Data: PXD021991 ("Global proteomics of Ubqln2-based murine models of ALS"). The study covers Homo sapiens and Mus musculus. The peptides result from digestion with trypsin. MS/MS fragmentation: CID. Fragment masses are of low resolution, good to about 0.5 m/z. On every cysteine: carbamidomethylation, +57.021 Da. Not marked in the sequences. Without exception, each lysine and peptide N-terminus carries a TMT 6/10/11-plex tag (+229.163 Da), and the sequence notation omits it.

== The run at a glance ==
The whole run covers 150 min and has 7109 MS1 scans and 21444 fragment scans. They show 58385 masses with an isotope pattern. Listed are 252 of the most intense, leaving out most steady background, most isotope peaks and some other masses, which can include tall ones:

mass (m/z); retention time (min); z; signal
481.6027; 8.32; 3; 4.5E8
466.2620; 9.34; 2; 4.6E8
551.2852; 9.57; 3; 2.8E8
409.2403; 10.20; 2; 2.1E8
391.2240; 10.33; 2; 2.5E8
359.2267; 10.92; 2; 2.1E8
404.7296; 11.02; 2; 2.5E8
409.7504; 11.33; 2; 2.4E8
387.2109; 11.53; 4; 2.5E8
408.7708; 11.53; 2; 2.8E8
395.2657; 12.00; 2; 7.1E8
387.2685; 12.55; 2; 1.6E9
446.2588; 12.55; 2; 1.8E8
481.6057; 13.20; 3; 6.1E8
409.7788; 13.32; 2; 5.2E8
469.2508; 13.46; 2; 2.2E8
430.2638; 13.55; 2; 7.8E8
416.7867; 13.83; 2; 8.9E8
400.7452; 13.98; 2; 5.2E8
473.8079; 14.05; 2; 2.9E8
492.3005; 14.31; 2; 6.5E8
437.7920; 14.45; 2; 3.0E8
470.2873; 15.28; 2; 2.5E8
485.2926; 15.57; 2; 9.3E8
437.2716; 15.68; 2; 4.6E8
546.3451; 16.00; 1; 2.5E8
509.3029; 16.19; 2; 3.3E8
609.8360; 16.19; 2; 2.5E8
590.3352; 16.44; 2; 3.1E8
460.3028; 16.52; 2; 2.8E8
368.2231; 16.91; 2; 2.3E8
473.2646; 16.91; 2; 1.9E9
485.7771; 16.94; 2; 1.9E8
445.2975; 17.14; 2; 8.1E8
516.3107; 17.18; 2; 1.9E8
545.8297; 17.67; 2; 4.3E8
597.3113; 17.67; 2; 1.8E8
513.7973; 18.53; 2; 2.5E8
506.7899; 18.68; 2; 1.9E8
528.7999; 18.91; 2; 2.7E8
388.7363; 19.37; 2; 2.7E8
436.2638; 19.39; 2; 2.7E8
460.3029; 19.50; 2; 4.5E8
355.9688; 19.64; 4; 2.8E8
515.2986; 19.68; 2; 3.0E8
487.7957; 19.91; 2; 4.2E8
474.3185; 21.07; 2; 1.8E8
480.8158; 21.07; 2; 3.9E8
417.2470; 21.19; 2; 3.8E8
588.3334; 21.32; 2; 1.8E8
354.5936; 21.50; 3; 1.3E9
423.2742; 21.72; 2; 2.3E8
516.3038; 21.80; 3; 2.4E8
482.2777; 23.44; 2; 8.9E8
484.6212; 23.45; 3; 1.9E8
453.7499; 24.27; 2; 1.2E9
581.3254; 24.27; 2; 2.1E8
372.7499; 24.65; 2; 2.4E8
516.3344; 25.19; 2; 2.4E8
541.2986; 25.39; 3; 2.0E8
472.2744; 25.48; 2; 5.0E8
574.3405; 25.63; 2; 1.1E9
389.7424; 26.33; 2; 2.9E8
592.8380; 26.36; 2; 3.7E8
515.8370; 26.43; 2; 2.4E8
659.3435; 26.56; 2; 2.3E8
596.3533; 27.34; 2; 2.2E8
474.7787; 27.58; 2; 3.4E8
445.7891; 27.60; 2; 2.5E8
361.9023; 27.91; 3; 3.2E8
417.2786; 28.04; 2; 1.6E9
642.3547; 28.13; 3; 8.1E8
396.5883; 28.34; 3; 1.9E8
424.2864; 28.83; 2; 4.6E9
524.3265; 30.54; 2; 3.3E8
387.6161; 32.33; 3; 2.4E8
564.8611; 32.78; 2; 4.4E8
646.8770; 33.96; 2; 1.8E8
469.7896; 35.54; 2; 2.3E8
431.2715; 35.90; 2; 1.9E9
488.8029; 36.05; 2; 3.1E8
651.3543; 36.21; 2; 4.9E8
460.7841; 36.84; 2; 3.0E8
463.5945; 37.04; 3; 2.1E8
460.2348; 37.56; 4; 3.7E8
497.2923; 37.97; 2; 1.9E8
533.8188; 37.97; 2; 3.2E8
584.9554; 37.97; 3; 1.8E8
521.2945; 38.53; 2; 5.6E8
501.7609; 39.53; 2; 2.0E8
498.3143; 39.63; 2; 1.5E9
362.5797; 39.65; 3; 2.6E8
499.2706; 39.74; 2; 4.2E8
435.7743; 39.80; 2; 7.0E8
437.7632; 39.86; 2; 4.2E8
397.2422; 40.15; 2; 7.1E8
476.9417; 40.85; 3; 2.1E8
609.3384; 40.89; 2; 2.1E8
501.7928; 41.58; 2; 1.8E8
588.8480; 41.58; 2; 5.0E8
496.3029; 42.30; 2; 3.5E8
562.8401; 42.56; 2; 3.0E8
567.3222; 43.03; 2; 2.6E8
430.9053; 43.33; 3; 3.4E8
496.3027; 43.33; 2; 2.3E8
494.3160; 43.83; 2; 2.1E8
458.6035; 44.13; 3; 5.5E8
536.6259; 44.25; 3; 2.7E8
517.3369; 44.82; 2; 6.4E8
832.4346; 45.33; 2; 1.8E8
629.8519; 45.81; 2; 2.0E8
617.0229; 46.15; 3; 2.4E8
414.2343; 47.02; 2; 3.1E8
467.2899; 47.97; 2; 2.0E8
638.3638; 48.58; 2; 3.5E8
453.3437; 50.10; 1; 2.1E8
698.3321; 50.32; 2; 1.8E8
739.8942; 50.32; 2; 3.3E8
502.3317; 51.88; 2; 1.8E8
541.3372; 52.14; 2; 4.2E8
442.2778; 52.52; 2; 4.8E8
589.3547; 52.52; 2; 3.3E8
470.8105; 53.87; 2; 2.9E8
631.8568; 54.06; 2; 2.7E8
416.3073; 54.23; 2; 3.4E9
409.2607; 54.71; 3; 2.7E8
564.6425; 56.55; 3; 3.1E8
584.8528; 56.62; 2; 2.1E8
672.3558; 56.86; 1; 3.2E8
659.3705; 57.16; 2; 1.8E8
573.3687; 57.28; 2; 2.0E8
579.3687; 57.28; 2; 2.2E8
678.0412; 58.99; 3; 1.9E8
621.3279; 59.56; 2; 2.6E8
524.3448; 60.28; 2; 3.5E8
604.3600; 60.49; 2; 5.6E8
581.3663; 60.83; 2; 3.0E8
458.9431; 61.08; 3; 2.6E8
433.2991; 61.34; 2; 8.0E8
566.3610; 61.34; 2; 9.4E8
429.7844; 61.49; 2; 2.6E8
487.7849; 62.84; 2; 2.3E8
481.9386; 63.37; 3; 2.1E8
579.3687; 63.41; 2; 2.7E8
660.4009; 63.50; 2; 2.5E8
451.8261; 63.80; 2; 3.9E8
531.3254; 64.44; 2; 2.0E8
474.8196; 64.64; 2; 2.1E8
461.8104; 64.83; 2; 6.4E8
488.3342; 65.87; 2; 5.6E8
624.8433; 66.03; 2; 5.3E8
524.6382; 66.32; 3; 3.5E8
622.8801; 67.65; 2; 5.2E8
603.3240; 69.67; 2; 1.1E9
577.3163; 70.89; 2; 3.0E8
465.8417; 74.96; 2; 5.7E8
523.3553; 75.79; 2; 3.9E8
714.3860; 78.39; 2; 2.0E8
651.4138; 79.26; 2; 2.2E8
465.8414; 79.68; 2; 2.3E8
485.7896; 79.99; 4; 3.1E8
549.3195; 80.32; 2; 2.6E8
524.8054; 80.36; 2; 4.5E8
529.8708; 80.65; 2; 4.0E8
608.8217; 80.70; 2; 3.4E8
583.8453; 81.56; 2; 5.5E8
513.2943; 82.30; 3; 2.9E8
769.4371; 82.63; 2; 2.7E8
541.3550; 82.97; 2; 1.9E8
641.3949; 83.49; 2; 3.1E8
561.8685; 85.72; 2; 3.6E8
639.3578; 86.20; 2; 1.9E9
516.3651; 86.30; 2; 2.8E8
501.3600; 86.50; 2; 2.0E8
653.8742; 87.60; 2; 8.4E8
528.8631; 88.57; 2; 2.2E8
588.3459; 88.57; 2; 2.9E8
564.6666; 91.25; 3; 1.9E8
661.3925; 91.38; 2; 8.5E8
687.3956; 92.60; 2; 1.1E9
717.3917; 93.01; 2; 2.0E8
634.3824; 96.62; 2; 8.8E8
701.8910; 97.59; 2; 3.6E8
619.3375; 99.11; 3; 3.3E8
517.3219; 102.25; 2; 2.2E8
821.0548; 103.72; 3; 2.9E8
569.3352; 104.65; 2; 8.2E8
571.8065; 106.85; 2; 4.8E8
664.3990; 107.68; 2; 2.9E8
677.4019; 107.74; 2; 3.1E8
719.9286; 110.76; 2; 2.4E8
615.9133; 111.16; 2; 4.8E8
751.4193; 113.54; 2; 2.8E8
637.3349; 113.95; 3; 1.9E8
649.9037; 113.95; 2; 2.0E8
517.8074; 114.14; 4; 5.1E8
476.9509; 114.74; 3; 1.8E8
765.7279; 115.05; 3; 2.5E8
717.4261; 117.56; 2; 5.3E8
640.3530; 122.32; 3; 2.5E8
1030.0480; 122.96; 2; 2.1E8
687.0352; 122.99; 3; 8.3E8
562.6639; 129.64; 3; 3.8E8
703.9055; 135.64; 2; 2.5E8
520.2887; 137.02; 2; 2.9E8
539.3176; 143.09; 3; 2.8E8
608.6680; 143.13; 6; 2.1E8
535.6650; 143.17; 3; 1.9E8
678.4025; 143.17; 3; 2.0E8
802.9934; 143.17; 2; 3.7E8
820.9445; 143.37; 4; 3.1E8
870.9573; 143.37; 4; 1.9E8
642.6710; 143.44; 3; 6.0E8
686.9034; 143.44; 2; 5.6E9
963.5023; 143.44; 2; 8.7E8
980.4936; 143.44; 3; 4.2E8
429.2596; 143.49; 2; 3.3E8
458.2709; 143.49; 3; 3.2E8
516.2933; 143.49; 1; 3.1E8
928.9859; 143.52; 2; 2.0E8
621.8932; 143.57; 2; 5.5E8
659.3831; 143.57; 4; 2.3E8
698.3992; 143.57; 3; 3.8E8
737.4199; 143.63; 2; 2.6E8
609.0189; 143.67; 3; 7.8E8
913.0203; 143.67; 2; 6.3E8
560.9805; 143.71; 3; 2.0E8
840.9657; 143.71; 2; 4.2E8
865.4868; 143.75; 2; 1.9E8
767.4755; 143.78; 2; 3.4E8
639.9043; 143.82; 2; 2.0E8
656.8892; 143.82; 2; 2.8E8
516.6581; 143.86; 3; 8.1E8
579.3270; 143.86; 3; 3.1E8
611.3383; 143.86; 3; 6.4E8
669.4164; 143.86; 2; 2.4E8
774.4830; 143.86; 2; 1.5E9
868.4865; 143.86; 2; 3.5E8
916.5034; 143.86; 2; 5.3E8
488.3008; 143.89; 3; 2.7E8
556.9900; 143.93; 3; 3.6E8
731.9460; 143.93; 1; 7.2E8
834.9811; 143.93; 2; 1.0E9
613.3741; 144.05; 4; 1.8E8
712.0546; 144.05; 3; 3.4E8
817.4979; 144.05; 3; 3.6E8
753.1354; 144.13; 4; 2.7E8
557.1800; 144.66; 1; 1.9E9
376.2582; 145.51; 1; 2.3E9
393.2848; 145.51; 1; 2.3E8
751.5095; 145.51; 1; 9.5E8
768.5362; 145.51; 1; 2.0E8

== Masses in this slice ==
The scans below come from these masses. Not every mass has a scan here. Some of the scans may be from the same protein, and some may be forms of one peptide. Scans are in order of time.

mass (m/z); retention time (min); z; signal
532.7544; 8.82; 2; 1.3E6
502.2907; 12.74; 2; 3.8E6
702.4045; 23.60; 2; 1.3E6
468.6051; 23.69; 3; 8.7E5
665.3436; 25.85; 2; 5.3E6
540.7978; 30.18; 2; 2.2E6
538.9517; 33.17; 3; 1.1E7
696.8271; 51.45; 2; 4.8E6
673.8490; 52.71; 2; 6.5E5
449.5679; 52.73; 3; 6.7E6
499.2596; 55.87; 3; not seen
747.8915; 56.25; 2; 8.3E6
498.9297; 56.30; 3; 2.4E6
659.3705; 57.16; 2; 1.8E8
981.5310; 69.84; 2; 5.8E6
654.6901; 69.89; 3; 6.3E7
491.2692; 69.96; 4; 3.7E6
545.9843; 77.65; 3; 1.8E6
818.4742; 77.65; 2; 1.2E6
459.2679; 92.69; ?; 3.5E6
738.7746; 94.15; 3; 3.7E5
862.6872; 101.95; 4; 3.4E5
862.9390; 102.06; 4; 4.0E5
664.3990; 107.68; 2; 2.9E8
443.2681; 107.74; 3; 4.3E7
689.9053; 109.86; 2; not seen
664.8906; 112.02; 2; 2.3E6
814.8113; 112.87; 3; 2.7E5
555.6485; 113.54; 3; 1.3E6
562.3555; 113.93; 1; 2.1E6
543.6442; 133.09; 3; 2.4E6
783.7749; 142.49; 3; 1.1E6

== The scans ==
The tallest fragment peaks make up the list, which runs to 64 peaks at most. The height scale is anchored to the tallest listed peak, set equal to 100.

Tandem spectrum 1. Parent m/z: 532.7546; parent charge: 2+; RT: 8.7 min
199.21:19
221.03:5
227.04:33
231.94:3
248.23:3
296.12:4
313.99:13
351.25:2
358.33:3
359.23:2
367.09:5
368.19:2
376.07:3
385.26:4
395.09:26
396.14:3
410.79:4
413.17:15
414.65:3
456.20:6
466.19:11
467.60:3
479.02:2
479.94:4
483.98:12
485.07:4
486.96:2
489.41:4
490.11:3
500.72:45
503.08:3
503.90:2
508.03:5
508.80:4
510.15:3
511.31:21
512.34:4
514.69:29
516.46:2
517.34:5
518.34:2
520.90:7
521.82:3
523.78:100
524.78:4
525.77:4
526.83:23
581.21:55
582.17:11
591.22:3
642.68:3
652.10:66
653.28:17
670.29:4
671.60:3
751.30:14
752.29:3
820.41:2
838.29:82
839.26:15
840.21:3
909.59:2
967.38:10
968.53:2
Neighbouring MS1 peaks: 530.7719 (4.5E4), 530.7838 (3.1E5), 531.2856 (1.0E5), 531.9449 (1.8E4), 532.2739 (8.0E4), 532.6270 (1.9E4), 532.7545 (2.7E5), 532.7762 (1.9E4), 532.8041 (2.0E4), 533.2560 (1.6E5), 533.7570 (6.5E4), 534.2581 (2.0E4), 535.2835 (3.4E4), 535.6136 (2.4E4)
What each peak is: none
Match: unknown

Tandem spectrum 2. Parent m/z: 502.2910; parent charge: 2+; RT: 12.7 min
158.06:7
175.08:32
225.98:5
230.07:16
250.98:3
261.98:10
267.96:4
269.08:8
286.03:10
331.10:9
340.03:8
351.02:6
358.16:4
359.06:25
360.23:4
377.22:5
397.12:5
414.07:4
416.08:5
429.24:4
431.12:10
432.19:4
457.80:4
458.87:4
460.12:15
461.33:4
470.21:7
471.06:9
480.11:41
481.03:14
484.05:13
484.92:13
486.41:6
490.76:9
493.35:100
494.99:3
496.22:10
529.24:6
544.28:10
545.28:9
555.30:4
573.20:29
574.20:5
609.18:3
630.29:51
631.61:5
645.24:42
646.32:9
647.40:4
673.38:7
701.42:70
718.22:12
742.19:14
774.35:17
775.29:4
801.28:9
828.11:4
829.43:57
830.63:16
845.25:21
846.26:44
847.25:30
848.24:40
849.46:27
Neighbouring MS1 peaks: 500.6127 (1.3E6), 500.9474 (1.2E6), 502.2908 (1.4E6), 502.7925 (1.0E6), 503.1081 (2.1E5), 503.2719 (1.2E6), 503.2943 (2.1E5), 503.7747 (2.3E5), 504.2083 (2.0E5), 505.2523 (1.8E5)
What each peak is: 175.08 [y1] | 431.12 [y4] | 544.28 [y5] | 645.24 [y6] | 359.06 [b1] | 460.12 [b2] | 573.20 [b3] | 630.29 [b4] | 701.42 [b5] | 829.43 [b6] | 158.06 [y1-NH3] | 286.03 [y2-NH3] | 414.07 [y4-NH3] | 555.30 [b3-H2O] | 331.10 [a1] | 493.35 [precursor-H2O(2+)] | 360.23 [b1 iso1] | 574.20 [b3 iso1] | 646.32 [y6 iso1]
Match: ETLGAQR
Confidence: confident, 98%

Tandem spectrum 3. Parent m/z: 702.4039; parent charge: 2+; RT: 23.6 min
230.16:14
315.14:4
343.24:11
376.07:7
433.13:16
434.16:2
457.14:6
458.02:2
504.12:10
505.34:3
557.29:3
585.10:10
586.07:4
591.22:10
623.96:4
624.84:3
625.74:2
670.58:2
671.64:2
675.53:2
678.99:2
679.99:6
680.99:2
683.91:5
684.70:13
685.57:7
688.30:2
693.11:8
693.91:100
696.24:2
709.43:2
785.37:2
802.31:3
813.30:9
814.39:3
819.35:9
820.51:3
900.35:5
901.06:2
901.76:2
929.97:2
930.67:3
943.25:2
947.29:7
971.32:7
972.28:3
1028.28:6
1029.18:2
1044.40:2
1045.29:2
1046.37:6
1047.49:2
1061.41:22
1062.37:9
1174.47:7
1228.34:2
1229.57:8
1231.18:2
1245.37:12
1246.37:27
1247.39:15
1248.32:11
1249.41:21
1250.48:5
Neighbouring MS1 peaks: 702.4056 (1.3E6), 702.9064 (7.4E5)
What each peak is: 376.07 [y1] | 433.13 [y2] | 504.12 [y3] | 591.22 [y4] | 819.35 [y6] | 947.29 [y7] | 1061.41 [y8] | 343.24 [b1] | 457.14 [b2] | 585.10 [b3] | 813.30 [b5] | 900.35 [b6] | 971.32 [b7] | 1028.28 [b8] | 802.31 [y6-NH3] | 1044.40 [y8-NH3] | 315.14 [a1] | 557.29 [a3] | 785.37 [a5] | 693.11 [precursor-H2O(2+)] | 434.16 [y2 iso1] | 458.02 [b2 iso1] | 586.07 [b3 iso1] | 814.39 [b5 iso1] | 820.51 [y6 iso1] | 972.28 [b7 iso1] | 1029.18 [b8 iso1] | 1062.37 [y8 iso1]
Match: LNQNNSAGK
Confidence: confident, 99%

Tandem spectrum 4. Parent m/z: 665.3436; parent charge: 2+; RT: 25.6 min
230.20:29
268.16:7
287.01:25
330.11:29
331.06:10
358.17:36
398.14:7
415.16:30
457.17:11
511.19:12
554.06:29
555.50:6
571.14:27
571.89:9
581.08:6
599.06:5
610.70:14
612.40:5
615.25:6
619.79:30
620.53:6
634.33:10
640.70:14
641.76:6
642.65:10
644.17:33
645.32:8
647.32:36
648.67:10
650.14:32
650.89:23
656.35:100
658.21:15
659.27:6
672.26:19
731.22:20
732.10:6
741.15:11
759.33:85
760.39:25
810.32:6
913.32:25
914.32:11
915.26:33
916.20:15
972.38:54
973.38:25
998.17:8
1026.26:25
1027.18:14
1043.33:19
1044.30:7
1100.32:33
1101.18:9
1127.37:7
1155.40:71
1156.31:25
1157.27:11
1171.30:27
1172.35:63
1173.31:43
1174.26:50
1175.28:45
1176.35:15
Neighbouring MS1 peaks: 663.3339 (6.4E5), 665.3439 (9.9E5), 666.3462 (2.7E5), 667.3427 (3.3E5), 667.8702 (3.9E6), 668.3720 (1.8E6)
What each peak is: 571.14 [y5] | 658.21 [y6] | 915.26 [y8] | 972.38 [y9] | 1043.33 [y10] | 287.01 [b1] | 358.17 [b2] | 415.16 [b3] | 672.26 [b5] | 759.33 [b6] | 913.32 [b8] | 1155.40 [b10] | 457.17 [y4-NH3] | 398.14 [b3-NH3] | 741.15 [b6-H2O] | 330.11 [a2] | 731.22 [a6] | 1127.37 [a10] | 1026.26 [b9 or y10-NH3] | 656.35 [precursor-H2O(2+)] | 659.27 [y6 iso1] | 760.39 [b6 iso1] | 914.32 [b8 iso1] | 916.20 [y8 iso1] | 973.38 [y9 iso1] | 1044.30 [y10 iso1] | 1156.31 [b10 iso1]
Match: GAGPCSPGLER
Confidence: confident, 99%

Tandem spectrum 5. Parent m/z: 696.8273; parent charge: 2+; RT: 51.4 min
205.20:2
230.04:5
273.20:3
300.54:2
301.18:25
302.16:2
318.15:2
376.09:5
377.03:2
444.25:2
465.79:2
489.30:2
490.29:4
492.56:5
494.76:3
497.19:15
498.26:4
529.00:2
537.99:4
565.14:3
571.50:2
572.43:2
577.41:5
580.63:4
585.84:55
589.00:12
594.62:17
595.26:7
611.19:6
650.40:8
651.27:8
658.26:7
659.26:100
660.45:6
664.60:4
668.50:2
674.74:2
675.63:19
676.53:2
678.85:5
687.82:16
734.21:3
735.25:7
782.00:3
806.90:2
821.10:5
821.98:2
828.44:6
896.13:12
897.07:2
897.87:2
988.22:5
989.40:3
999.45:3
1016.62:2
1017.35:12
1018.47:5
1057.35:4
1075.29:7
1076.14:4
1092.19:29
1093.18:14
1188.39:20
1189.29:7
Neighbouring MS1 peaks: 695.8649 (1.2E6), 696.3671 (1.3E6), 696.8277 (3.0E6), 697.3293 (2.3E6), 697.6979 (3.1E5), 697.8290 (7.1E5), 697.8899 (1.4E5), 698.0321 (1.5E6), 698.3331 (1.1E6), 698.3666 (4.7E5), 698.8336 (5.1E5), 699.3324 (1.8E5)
What each peak is: 565.14 [y5] | 896.13 [y8] | 1092.19 [y10] | 301.18 [b1] | 497.19 [b3] | 611.19 [b4] | 988.22 [b7] | 1188.39 [b9] | 651.27 [b5-NH3] | 1057.35 [b8-H2O] | 687.82 [precursor-H2O(2+)] | 498.26 [b3 iso1] | 897.07 [y8 iso1] | 989.40 [b7 iso1] | 1093.18 [y10 iso1] | 1189.29 [b9 iso1]
Match: APVNGCCSLEG
Confidence: confident, 99%

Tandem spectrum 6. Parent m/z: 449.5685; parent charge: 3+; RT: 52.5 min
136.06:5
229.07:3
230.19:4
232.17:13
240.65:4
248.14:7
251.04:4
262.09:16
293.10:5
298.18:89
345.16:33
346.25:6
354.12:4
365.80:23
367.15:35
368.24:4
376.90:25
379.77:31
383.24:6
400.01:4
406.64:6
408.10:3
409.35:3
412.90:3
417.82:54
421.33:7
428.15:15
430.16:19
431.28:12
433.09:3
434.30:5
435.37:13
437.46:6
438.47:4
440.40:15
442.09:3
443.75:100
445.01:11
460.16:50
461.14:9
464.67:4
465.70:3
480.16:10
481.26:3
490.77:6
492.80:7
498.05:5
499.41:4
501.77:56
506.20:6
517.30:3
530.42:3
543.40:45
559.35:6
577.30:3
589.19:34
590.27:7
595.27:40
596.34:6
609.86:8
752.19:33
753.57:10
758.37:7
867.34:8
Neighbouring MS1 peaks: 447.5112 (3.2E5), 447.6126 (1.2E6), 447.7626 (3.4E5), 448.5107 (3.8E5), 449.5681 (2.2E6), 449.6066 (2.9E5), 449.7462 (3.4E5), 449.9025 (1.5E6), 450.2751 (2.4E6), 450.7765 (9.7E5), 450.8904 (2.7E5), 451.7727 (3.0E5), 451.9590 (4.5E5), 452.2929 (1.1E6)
What each peak is: 232.17 [y2] | 345.16 [y3] | 460.16 [y4] | 589.19 [y5] | 752.19 [y6] | 376.90 [y6(2+)] | 867.34 [y7] | 434.30 [y7(2+)] | 490.77 [y8(2+)] | 367.15 [b1] | 480.16 [b2] | 595.27 [b3] | 298.18 [b3(2+)] | 758.37 [b4] | 379.77 [b4(2+)] | 501.77 [b6(2+)] | 577.30 [b3-H2O] | 435.37 [b5-H2O(2+)] | 443.75 [precursor-H2O(3+)] | 136.06 [immonium Y] | 368.24 [b1 iso1] | 461.14 [y4 iso1] | 481.26 [b2 iso1] | 590.27 [y5 iso1] | 596.34 [b3 iso1]
Match: HLDYEDLGR
Confidence: confident, 99%

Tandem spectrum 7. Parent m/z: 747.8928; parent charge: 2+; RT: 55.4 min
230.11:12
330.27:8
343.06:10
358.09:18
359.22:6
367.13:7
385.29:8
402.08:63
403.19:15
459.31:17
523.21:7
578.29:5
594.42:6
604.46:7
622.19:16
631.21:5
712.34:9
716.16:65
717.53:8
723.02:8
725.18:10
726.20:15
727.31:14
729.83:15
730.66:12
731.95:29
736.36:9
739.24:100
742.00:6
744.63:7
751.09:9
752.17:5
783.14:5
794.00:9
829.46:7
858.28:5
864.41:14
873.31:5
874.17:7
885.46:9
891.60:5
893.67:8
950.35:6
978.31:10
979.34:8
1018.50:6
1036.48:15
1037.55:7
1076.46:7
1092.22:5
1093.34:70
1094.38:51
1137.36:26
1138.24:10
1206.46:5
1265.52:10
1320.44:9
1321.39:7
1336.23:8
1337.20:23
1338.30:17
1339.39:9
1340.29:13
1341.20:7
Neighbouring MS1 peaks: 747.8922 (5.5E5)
What each peak is: 402.08 [y3] | 631.21 [y5] | 873.31 [y7] | 1036.48 [y8] | 1137.36 [y9] | 358.09 [b1] | 459.31 [b2] | 622.19 [b3] | 751.09 [b4] | 864.41 [b5] | 978.31 [b6] | 1093.34 [b7] | 1206.46 [b8] | 1320.44 [b9] | 726.20 [y6-H2O] | 1018.50 [y8-H2O] | 1076.46 [b7-NH3] | 330.27 [a1] | 950.35 [a6] | 359.22 [b1 iso1] | 403.19 [y3 iso1] | 752.17 [b4 iso1] | 1037.55 [y8 iso1] | 1094.38 [b7 iso1] | 1138.24 [y9 iso1] | 1321.39 [b9 iso1]
Match: QTYELNDLNR
Confidence: confident, 99%

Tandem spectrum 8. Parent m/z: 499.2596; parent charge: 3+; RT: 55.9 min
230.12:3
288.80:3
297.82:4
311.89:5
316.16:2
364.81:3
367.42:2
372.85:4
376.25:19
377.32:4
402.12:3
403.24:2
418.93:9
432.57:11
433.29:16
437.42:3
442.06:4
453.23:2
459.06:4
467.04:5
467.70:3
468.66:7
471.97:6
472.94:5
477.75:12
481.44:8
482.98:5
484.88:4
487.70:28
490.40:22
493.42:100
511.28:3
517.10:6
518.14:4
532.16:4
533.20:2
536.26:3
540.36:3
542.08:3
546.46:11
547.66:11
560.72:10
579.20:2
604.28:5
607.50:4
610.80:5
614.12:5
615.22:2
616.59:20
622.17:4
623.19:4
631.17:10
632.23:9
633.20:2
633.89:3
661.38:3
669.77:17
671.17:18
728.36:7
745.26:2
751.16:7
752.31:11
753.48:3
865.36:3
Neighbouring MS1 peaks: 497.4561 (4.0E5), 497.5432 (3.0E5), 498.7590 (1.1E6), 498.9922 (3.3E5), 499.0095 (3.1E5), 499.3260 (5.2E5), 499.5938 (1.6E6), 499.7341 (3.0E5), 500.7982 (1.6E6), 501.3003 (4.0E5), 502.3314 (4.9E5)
Relative to scan 7, this peptide measures about 0.99 Da heavier. Shared peaks include that scan's b2, b3, b4 and y3.
What each peak is: 402.12 [y3] | 517.10 [y4] | 745.26 [y6] | 459.06 [b2] | 622.17 [b3] | 751.16 [b4] | 376.25 [b4(2+)] | 432.57 [b5(2+)] | 490.40 [b6(2+)] | 547.66 [b7(2+)] | 560.72 [y9-H2O(2+)] | 493.42 [precursor-H2O(3+)]
Match: QTYELN(deam)DLNR
Confidence: likely, 75%
Other candidates: Q(deam)TYELNDLNR (unlikely, 5%); QTYELNDLN(deam)R (unlikely, 5%)

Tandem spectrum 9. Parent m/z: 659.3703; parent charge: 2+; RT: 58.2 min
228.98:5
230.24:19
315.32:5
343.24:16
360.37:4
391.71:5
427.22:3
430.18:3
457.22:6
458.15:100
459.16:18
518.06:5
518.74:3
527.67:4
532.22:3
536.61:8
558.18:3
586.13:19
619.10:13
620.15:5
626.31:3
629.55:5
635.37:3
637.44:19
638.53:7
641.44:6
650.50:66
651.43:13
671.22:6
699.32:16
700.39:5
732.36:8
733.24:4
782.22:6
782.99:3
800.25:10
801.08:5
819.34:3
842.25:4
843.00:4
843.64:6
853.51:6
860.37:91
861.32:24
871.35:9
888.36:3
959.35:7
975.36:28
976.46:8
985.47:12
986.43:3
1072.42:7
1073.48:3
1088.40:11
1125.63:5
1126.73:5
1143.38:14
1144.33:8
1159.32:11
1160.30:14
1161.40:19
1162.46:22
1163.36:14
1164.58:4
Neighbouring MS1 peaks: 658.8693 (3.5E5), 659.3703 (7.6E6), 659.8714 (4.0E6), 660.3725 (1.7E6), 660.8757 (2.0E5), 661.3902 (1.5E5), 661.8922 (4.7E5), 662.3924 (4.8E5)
What each peak is: 518.06 [y5] | 619.10 [y6] | 732.36 [y7] | 860.37 [y8] | 975.36 [y9] | 343.24 [b1] | 458.15 [b2] | 586.13 [b3] | 699.32 [b4] | 800.25 [b5] | 871.35 [b6] | 985.47 [b7] | 1072.42 [b8] | 1143.38 [b9] | 228.98 [y2-NH3] | 842.25 [y8-H2O] | 782.22 [b5-H2O] | 853.51 [b6-H2O] | 1125.63 [b9-H2O] | 558.18 [a3] | 671.22 [a4] | 650.50 [precursor-H2O(2+)] | 459.16 [b2 iso1] | 620.15 [y6 iso1] | 700.39 [b4 iso1] | 733.24 [y7 iso1] | 801.08 [b5 iso1] | 861.32 [y8 iso1] | 976.46 [y9 iso1] | 986.43 [b7 iso1] | 1073.48 [b8 iso1] | 1144.33 [b9 iso1]
Match: LDQLTANSAR
Confidence: confident, 99%

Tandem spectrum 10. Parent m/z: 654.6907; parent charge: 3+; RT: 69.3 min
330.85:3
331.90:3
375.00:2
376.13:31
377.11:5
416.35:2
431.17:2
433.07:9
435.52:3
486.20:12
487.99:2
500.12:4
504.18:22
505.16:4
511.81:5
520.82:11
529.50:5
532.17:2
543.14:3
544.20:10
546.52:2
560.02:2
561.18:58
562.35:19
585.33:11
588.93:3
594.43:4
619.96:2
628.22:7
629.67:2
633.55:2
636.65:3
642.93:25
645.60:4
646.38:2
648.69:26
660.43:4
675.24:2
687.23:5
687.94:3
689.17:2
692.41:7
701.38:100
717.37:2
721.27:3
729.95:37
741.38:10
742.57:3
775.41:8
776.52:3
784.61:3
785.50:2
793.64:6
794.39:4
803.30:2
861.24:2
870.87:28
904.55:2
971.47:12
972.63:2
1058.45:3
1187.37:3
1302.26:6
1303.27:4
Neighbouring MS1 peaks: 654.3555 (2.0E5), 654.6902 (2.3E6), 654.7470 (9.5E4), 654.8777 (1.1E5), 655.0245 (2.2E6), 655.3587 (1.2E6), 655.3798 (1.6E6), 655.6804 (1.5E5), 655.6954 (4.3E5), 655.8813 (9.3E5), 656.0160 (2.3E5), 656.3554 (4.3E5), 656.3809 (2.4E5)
What each peak is: 376.13 [y1] | 504.18 [y2] | 561.18 [y3] | 660.43 [y4] | 775.41 [y5] | 500.12 [b3] | 628.22 [b4] | 741.38 [b5] | 971.47 [b7] | 1058.45 [b8] | 1187.37 [b9] | 701.38 [b11(2+)] | 729.95 [b12(2+)] | 544.20 [y3-NH3] | 520.82 [b8-H2O(2+)] | 585.33 [b9-H2O(2+)] | 642.93 [b10-H2O(2+)] | 486.20 [b7(2+) or y2-H2O] | 648.69 [precursor-H2O(3+)] | 377.11 [y1 iso1] | 505.16 [y2 iso1] | 562.35 [y3 iso1] | 742.57 [b5 iso1] | 776.52 [y5 iso1] | 972.63 [b7 iso1]
Match: GNVQLETSEDVGQK
Confidence: confident, 99%

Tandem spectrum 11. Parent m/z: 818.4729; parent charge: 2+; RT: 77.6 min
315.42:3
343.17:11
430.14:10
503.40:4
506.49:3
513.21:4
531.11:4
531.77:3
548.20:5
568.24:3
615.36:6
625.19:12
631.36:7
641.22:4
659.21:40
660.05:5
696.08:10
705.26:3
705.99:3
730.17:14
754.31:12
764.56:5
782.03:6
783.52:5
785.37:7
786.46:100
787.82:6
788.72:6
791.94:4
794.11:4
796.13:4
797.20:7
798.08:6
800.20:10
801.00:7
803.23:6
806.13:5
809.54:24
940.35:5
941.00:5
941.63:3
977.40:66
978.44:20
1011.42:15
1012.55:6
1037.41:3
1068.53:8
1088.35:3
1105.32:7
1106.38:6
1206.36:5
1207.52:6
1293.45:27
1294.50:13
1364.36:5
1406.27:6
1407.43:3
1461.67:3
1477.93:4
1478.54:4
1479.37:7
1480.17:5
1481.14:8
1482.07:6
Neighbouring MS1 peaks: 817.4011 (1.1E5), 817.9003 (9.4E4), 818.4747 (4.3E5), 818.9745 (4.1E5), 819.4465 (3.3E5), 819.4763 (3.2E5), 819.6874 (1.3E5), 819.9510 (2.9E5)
What each peak is: 568.24 [y6] | 625.19 [y7] | 696.08 [y8] | 977.40 [y11] | 1105.32 [y12] | 430.14 [b2] | 531.11 [b3] | 659.21 [b4] | 940.35 [b7] | 1011.42 [b8] | 1068.53 [b9] | 1461.67 [b14] | 1088.35 [y12-NH3] | 513.21 [b3-H2O] | 641.22 [b4-H2O] | 631.36 [a4] | 343.17 [b1 or y3] | 1293.45 [y14 or b12] | 660.05 [b4 iso1] | 978.44 [y11 iso1] | 1012.55 [b8 iso1]
Match: LSTQPALAGPGAAPR
Confidence: confident, 99%

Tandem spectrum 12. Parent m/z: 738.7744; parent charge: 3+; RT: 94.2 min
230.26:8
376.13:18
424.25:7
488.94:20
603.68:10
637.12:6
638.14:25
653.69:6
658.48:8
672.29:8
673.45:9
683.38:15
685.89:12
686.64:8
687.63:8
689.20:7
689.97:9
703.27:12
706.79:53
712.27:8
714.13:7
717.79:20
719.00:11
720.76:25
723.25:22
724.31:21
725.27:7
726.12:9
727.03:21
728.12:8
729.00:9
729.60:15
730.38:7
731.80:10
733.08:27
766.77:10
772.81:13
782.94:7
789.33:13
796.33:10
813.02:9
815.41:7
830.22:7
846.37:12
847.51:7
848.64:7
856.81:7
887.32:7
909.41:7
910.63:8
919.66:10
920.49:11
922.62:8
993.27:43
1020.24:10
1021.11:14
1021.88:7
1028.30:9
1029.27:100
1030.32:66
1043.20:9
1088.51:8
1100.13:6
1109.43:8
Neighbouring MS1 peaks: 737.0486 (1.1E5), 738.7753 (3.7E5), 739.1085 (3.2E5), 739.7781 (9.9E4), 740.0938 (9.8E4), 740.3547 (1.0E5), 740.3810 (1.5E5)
What each peak is: 376.13 [y1] | 488.94 [y4(2+)] | 766.77 [y9(2+)] | 887.32 [y12(2+)] | 683.38 [b5] | 796.33 [b6] | 909.41 [b7] | 1109.43 [b9] | 920.49 [b13(2+)] | 1088.51 [y5-NH3]
Match: PNGANILVTEENKK
Confidence: confident, 99%

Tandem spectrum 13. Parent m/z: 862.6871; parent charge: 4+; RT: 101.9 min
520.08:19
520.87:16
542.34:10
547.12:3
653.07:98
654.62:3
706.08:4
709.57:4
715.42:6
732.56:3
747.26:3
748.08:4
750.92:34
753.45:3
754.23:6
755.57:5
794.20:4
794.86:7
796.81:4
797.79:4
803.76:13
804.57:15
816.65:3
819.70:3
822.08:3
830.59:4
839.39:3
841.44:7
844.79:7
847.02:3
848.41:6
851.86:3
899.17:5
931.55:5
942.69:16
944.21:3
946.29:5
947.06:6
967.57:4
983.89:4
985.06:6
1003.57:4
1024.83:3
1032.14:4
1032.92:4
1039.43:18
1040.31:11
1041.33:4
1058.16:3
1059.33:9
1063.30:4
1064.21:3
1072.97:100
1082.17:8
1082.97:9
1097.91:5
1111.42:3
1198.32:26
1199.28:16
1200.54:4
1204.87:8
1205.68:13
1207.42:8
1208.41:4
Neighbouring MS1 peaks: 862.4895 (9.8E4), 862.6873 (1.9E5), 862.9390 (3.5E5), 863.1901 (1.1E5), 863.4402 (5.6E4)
What each peak is: 547.12 [y5] | 1039.43 [y10] | 520.08 [y10(2+)] | 1207.42 [y12] | 653.07 [y13(2+)] | 983.89 [y19(2+)] | 750.92 [y21(3+)] | 542.34 [b3] | 754.23 [b5] | 1198.32 [b9] | 1072.97 [b17(2+)] | 803.76 [b20(3+)] | 1040.31 [y10 iso1] | 1199.28 [b9 iso1] | 1208.41 [y12 iso1]
Match: ALQPDEAEDWPGRPQSHPPAPPVQAPSTSR
Confidence: probable, 90%

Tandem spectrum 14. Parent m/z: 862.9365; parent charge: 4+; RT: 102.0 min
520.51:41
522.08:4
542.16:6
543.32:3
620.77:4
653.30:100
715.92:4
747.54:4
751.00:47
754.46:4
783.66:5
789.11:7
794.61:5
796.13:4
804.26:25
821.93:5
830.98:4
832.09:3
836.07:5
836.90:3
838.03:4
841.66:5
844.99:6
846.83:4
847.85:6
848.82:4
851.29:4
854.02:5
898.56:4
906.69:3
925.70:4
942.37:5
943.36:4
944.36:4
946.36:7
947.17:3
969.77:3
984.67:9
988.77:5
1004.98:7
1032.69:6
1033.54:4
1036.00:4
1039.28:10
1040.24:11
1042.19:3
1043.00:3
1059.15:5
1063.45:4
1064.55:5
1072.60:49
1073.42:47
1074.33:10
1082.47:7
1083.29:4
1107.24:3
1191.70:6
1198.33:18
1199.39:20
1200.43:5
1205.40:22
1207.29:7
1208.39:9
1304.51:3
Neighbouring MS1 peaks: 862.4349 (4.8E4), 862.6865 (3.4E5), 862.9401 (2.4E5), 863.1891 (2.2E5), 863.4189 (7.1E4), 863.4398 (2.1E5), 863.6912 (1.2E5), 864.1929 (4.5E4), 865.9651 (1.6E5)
What each peak is: 942.37 [y9] | 1039.28 [y10] | 520.51 [y10(2+)] | 1207.29 [y12] | 1304.51 [y13] | 653.30 [y13(2+)] | 751.00 [y21(3+)] | 542.16 [b3] | 1198.33 [b9] | 1072.60 [b17(2+)] | 1205.40 [b20(2+)] | 543.32 [b3 iso1] | 943.36 [y9 iso1]
Match: ALQPDEAEDWPGRPQSHPPAPPVQAPSTSR via the M+1 peak
Confidence: likely, 80%
Other candidates: ALQPDEAEDWPGRPQSHPPAPPVQ(deam)APSTSR (unlikely, 5%); another sequence or form (unlikely, 15%)

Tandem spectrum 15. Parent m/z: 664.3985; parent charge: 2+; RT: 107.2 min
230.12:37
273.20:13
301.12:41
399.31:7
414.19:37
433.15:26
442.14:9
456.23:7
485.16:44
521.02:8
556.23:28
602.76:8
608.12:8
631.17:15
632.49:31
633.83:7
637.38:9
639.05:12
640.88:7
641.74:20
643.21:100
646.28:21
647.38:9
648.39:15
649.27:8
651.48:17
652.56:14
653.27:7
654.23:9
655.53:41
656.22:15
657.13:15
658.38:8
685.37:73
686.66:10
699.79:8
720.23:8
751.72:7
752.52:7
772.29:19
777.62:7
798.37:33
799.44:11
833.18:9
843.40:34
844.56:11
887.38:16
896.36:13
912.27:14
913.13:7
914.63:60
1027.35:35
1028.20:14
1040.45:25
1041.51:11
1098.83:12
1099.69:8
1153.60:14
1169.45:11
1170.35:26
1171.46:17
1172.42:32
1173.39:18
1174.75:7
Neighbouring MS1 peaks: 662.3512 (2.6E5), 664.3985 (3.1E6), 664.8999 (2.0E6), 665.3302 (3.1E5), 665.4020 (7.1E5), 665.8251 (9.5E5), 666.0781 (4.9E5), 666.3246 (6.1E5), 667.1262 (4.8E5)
What each peak is: 643.21 [y5] | 772.29 [y6] | 843.40 [y7] | 1027.35 [y9] | 301.12 [b1] | 414.19 [b2] | 485.16 [b3] | 556.23 [b4] | 685.37 [b5] | 798.37 [b6] | 912.27 [b7] | 1040.45 [b8] | 1153.60 [b9] | 896.36 [y8-H2O] | 273.20 [a1] | 655.53 [precursor-H2O(2+)] | 799.44 [b6 iso1] | 844.56 [y7 iso1] | 913.13 [b7 iso1] | 1028.20 [y9 iso1] | 1041.51 [b8 iso1]
Match: ALAAELNQLR
Confidence: confident, 99%

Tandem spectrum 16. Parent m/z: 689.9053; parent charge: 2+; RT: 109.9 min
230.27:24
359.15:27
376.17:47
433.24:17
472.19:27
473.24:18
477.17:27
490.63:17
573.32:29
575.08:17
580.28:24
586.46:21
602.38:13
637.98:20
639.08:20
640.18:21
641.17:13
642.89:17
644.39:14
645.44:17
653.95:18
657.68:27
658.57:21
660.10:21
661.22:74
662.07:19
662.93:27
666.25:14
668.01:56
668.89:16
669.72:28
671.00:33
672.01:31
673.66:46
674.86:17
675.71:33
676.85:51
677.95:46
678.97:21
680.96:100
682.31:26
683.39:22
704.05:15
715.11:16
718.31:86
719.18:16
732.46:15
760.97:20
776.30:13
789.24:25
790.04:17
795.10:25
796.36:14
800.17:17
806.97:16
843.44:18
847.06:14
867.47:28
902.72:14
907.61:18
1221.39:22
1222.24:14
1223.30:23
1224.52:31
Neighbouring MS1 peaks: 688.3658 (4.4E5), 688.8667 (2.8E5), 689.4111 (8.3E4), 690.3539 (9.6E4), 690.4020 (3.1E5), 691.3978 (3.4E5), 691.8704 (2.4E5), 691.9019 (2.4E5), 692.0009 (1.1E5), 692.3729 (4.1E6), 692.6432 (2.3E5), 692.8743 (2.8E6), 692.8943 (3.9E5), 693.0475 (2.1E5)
What each peak is: 376.17 [y1] | 477.17 [y2] | 661.22 [y4] | 776.30 [y5] | 359.15 [b1] | 472.19 [b2] | 718.31 [b4] | 789.24 [b5] | 573.32 [y3-NH3] | 680.96 [precursor-H2O(2+)] | 662.07 [y4 iso1] | 719.18 [b4 iso1]
Match: ELMDAITK
Confidence: confident, 99%

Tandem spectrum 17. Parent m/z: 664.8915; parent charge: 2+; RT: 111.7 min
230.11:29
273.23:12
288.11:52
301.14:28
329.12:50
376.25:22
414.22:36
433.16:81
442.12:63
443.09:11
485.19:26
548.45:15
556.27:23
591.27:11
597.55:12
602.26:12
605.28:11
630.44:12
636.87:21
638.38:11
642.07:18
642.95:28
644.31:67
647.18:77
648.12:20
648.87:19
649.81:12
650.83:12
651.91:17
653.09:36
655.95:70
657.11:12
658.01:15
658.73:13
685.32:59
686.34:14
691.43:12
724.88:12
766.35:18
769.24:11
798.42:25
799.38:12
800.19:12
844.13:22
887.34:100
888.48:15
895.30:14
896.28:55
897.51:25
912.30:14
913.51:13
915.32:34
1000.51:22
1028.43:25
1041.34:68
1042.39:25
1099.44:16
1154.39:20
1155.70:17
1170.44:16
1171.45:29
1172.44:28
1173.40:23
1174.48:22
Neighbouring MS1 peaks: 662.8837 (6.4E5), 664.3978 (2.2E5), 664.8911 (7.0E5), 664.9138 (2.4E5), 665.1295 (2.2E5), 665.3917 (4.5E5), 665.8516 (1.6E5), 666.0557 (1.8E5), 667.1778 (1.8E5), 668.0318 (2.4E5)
Compared with scan 15, this peptide measures about 0.99 Da heavier. Shared peaks include scan 15's b1, b2, b3, b4, b5 and b6.
What each peak is: 288.11 [y2] | 644.31 [y5] | 915.32 [y8] | 1028.43 [y9] | 301.14 [b1] | 414.22 [b2] | 485.19 [b3] | 556.27 [b4] | 685.32 [b5] | 798.42 [b6] | 273.23 [a1] | 655.95 [precursor-H2O(2+)] | 686.34 [b5 iso1] | 799.38 [b6 iso1]
Match: ALAAELNQ(deam)LR
Confidence: likely, 75%
Other candidates: ALAAELN(deam)QLR (unlikely, 25%)

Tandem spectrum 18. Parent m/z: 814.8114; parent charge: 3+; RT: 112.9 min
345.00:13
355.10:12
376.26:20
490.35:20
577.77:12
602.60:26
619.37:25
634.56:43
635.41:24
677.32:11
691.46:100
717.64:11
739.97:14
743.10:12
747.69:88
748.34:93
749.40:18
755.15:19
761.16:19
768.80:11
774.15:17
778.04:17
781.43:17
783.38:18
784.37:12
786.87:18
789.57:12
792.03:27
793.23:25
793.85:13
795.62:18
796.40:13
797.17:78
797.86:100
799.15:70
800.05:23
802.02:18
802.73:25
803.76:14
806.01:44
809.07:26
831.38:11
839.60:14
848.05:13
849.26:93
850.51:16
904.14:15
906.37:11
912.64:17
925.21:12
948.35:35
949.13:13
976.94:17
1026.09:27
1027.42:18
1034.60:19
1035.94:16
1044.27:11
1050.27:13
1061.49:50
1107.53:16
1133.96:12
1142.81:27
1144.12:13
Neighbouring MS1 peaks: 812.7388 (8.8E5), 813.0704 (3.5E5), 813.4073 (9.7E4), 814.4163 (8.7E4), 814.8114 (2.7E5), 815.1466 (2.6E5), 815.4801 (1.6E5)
What each peak is: 376.26 [y1] | 490.35 [y2] | 619.37 [y3] | 748.34 [y4] | 849.26 [y5] | 948.35 [y6] | 1061.49 [y7] | 345.00 [b1] | 577.77 [b7(2+)] | 634.56 [b8(2+)] | 691.46 [b9(2+)] | 747.69 [b10(2+)] | 797.86 [b11(2+)] | 848.05 [b12(2+)] | 976.94 [b14(2+)] | 831.38 [y5-H2O] | 912.64 [b13(2+) or b4] | 809.07 [precursor-H2O(3+)] | 749.40 [y4 iso1]
Match: DLKPNGANILVTEENK
Confidence: confident, 99%

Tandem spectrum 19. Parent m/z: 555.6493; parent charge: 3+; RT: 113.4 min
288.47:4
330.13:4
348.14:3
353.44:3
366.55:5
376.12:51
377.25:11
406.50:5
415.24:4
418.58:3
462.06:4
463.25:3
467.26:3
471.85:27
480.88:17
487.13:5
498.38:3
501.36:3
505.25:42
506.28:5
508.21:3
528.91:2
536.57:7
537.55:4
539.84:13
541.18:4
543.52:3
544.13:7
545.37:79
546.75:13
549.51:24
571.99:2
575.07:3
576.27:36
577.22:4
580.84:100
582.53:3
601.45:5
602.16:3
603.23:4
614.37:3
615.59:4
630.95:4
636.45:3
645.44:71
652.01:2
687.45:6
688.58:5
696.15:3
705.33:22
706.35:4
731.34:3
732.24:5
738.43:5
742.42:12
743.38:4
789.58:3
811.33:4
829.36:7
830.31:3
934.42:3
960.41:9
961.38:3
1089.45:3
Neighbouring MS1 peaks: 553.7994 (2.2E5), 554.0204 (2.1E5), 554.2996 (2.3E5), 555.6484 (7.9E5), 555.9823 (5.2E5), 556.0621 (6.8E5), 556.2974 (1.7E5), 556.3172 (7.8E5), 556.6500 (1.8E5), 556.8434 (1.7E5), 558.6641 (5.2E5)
What each peak is: 376.12 [y1] | 505.25 [y2] | 576.27 [y3] | 705.33 [y4] | 501.36 [b3] | 614.37 [b4] | 742.42 [b5] | 829.36 [b6] | 960.41 [b7] | 480.88 [b7(2+)] | 1089.45 [b8] | 545.37 [b8(2+)] | 580.84 [b9(2+)] | 645.44 [b10(2+)] | 471.85 [b7-H2O(2+)] | 549.51 [precursor-H2O(3+)] | 377.25 [y1 iso1] | 506.28 [y2 iso1] | 577.22 [y3 iso1] | 706.35 [y4 iso1] | 743.38 [b5 iso1] | 830.31 [b6 iso1] | 961.38 [b7 iso1]
Match: TGLLQSMEAEK
Confidence: confident, 99%

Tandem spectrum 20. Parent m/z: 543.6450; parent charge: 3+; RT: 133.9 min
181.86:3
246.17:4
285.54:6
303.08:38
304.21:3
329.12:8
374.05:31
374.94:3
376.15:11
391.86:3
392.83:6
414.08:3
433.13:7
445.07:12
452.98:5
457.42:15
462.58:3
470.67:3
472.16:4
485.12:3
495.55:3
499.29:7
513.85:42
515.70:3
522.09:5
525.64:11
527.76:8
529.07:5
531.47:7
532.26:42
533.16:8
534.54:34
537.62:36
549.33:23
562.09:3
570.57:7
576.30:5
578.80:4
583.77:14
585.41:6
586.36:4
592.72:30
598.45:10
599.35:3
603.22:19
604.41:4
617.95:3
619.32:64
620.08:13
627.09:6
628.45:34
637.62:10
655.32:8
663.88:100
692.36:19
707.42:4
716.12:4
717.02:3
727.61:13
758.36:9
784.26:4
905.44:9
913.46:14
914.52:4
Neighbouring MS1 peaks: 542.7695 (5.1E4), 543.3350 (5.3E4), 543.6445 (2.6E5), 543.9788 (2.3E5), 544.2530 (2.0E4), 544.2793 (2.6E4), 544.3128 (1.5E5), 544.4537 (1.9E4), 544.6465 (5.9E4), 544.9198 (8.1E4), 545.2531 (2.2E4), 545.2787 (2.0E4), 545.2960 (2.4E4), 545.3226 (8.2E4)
What each peak is: 246.17 [y2] | 303.08 [y3] | 374.05 [y4] | 445.07 [y5] | 532.26 [y6] | 603.22 [y7] | 485.12 [b3] | 598.45 [b4] | 655.32 [b5] | 784.26 [b6] | 913.46 [b7] | 457.42 [b7(2+)] | 513.85 [b8(2+)] | 549.33 [b9(2+)] | 592.72 [b10(2+)] | 628.45 [b11(2+)] | 663.88 [b12(2+)] | 692.36 [b13(2+)] | 583.77 [b10-H2O(2+)] | 619.32 [b11-H2O(2+)] | 537.62 [precursor-H2O(3+)] | 374.94 [y4 iso1] | 533.16 [y6 iso1] | 599.35 [b4 iso1] | 604.41 [y7 iso1] | 914.52 [b7 iso1]
Match: AALLGEELASAAGAR
Confidence: confident, 99%

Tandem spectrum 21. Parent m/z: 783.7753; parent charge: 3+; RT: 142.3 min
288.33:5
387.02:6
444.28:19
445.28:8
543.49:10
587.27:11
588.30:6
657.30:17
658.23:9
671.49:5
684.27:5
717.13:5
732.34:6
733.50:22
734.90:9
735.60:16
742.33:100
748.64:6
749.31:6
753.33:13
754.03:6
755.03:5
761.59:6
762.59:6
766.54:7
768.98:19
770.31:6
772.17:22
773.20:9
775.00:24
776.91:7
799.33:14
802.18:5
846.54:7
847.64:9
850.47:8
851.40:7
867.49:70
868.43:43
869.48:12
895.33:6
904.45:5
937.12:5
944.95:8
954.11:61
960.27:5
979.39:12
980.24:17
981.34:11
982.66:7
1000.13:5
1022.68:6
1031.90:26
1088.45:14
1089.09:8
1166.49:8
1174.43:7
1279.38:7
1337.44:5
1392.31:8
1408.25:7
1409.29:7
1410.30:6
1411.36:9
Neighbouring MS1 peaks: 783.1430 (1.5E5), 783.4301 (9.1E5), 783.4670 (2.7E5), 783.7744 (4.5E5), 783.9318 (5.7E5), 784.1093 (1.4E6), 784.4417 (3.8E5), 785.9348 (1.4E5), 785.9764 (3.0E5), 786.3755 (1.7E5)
What each peak is: 288.33 [y2] | 387.02 [y3] | 444.28 [y4] | 543.49 [y5] | 671.49 [y6] | 799.33 [y7] | 742.33 [y15(2+)] | 657.30 [b4] | 867.49 [b6] | 1031.90 [b19(2+)] | 1088.45 [b20(2+)] | 850.47 [b6-NH3] | 1022.68 [b19-H2O(2+)] | 658.23 [b4 iso1] | 868.43 [b6 iso1]
Match: QLSVPIPGGSNGDVQQVGVIR
Confidence: confident, 99%

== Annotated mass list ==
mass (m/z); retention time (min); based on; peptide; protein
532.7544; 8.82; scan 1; unknown; -
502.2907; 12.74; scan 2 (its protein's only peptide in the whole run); ETLGAQR; Nptx2 (rests on one peptide)
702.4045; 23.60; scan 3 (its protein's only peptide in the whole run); LNQNNSAGK; Cep41 (rests on one peptide)
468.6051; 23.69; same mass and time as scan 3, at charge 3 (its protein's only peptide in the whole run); LNQNNSAGK; Cep41 (rests on one peptide)
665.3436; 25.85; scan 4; GAGPCSPGLER; Itpka
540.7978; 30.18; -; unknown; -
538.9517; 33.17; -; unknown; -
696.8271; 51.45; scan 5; APVNGCCSLEG; Pde2a
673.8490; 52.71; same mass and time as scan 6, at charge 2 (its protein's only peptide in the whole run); HLDYEDLGR; Cyp46a1 (rests on one peptide)
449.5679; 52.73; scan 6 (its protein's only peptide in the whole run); HLDYEDLGR; Cyp46a1 (rests on one peptide)
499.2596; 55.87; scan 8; QTYELN(deam)DLNR (site uncertain); Plppr4
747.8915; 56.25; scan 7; QTYELNDLNR; Plppr4
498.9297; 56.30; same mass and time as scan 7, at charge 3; QTYELNDLNR; Plppr4
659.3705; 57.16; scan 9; LDQLTANSAR; Gfap
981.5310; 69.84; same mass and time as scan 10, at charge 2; GNVQLETSEDVGQK; Itpka
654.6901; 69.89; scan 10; GNVQLETSEDVGQK; Itpka
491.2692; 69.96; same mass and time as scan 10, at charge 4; GNVQLETSEDVGQK; Itpka
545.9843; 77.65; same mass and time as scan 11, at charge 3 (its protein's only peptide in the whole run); LSTQPALAGPGAAPR; Usp8 (rests on one peptide)
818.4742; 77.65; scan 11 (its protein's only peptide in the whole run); LSTQPALAGPGAAPR; Usp8 (rests on one peptide)
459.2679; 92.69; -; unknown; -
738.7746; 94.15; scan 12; PNGANILVTEENKK; Huwe1
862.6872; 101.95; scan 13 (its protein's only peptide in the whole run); ALQPDEAEDWPGRPQSHPPAPPVQAPSTSR; Prrt3 (rests on one peptide)
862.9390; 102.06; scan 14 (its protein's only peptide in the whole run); ALQPDEAEDWPGRPQSHPPAPPVQAPSTSR via the M+1 peak (modification uncertain); Prrt3 (rests on one peptide)
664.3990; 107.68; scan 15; ALAAELNQLR; Gfap
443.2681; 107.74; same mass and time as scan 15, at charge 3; ALAAELNQLR; Gfap
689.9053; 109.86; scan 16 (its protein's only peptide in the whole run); ELMDAITK; Usp38 (rests on one peptide)
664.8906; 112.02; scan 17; ALAAELNQ(deam)LR (site uncertain); Gfap
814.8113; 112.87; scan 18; DLKPNGANILVTEENK; Huwe1
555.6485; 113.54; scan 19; TGLLQSMEAEK; Calcoco1
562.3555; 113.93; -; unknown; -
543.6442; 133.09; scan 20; AALLGEELASAAGAR; Calcoco1
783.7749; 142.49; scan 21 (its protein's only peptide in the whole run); QLSVPIPGGSNGDVQQVGVIR; Trim33 (rests on one peptide)

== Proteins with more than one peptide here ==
- Scans 4 and 10: 2 peptides of Inositol-trisphosphate 3-kinase A (Itpka, Q8R071). These scans cover residues 15-25 and 149-162 of its 459 residues.
- Scans 9, 15 and 17: 2 peptides of Glial fibrillary acidic protein (Gfap, P03995). These scans cover residues 93-102 and 124-133 of its 430 residues.
- Scans 12 and 18: 2 peptides of E3 ubiquitin-protein ligase HUWE1 (Huwe1, Q7TMY8). These scans cover residues 4191-4207 of its 4377 residues.
- Scans 19 and 20: 2 peptides of Calcium-binding and coiled-coil domain-containing protein 1 (Calcoco1, Q8CGU1). These scans cover residues 359-373 and 413-423 of its 691 residues.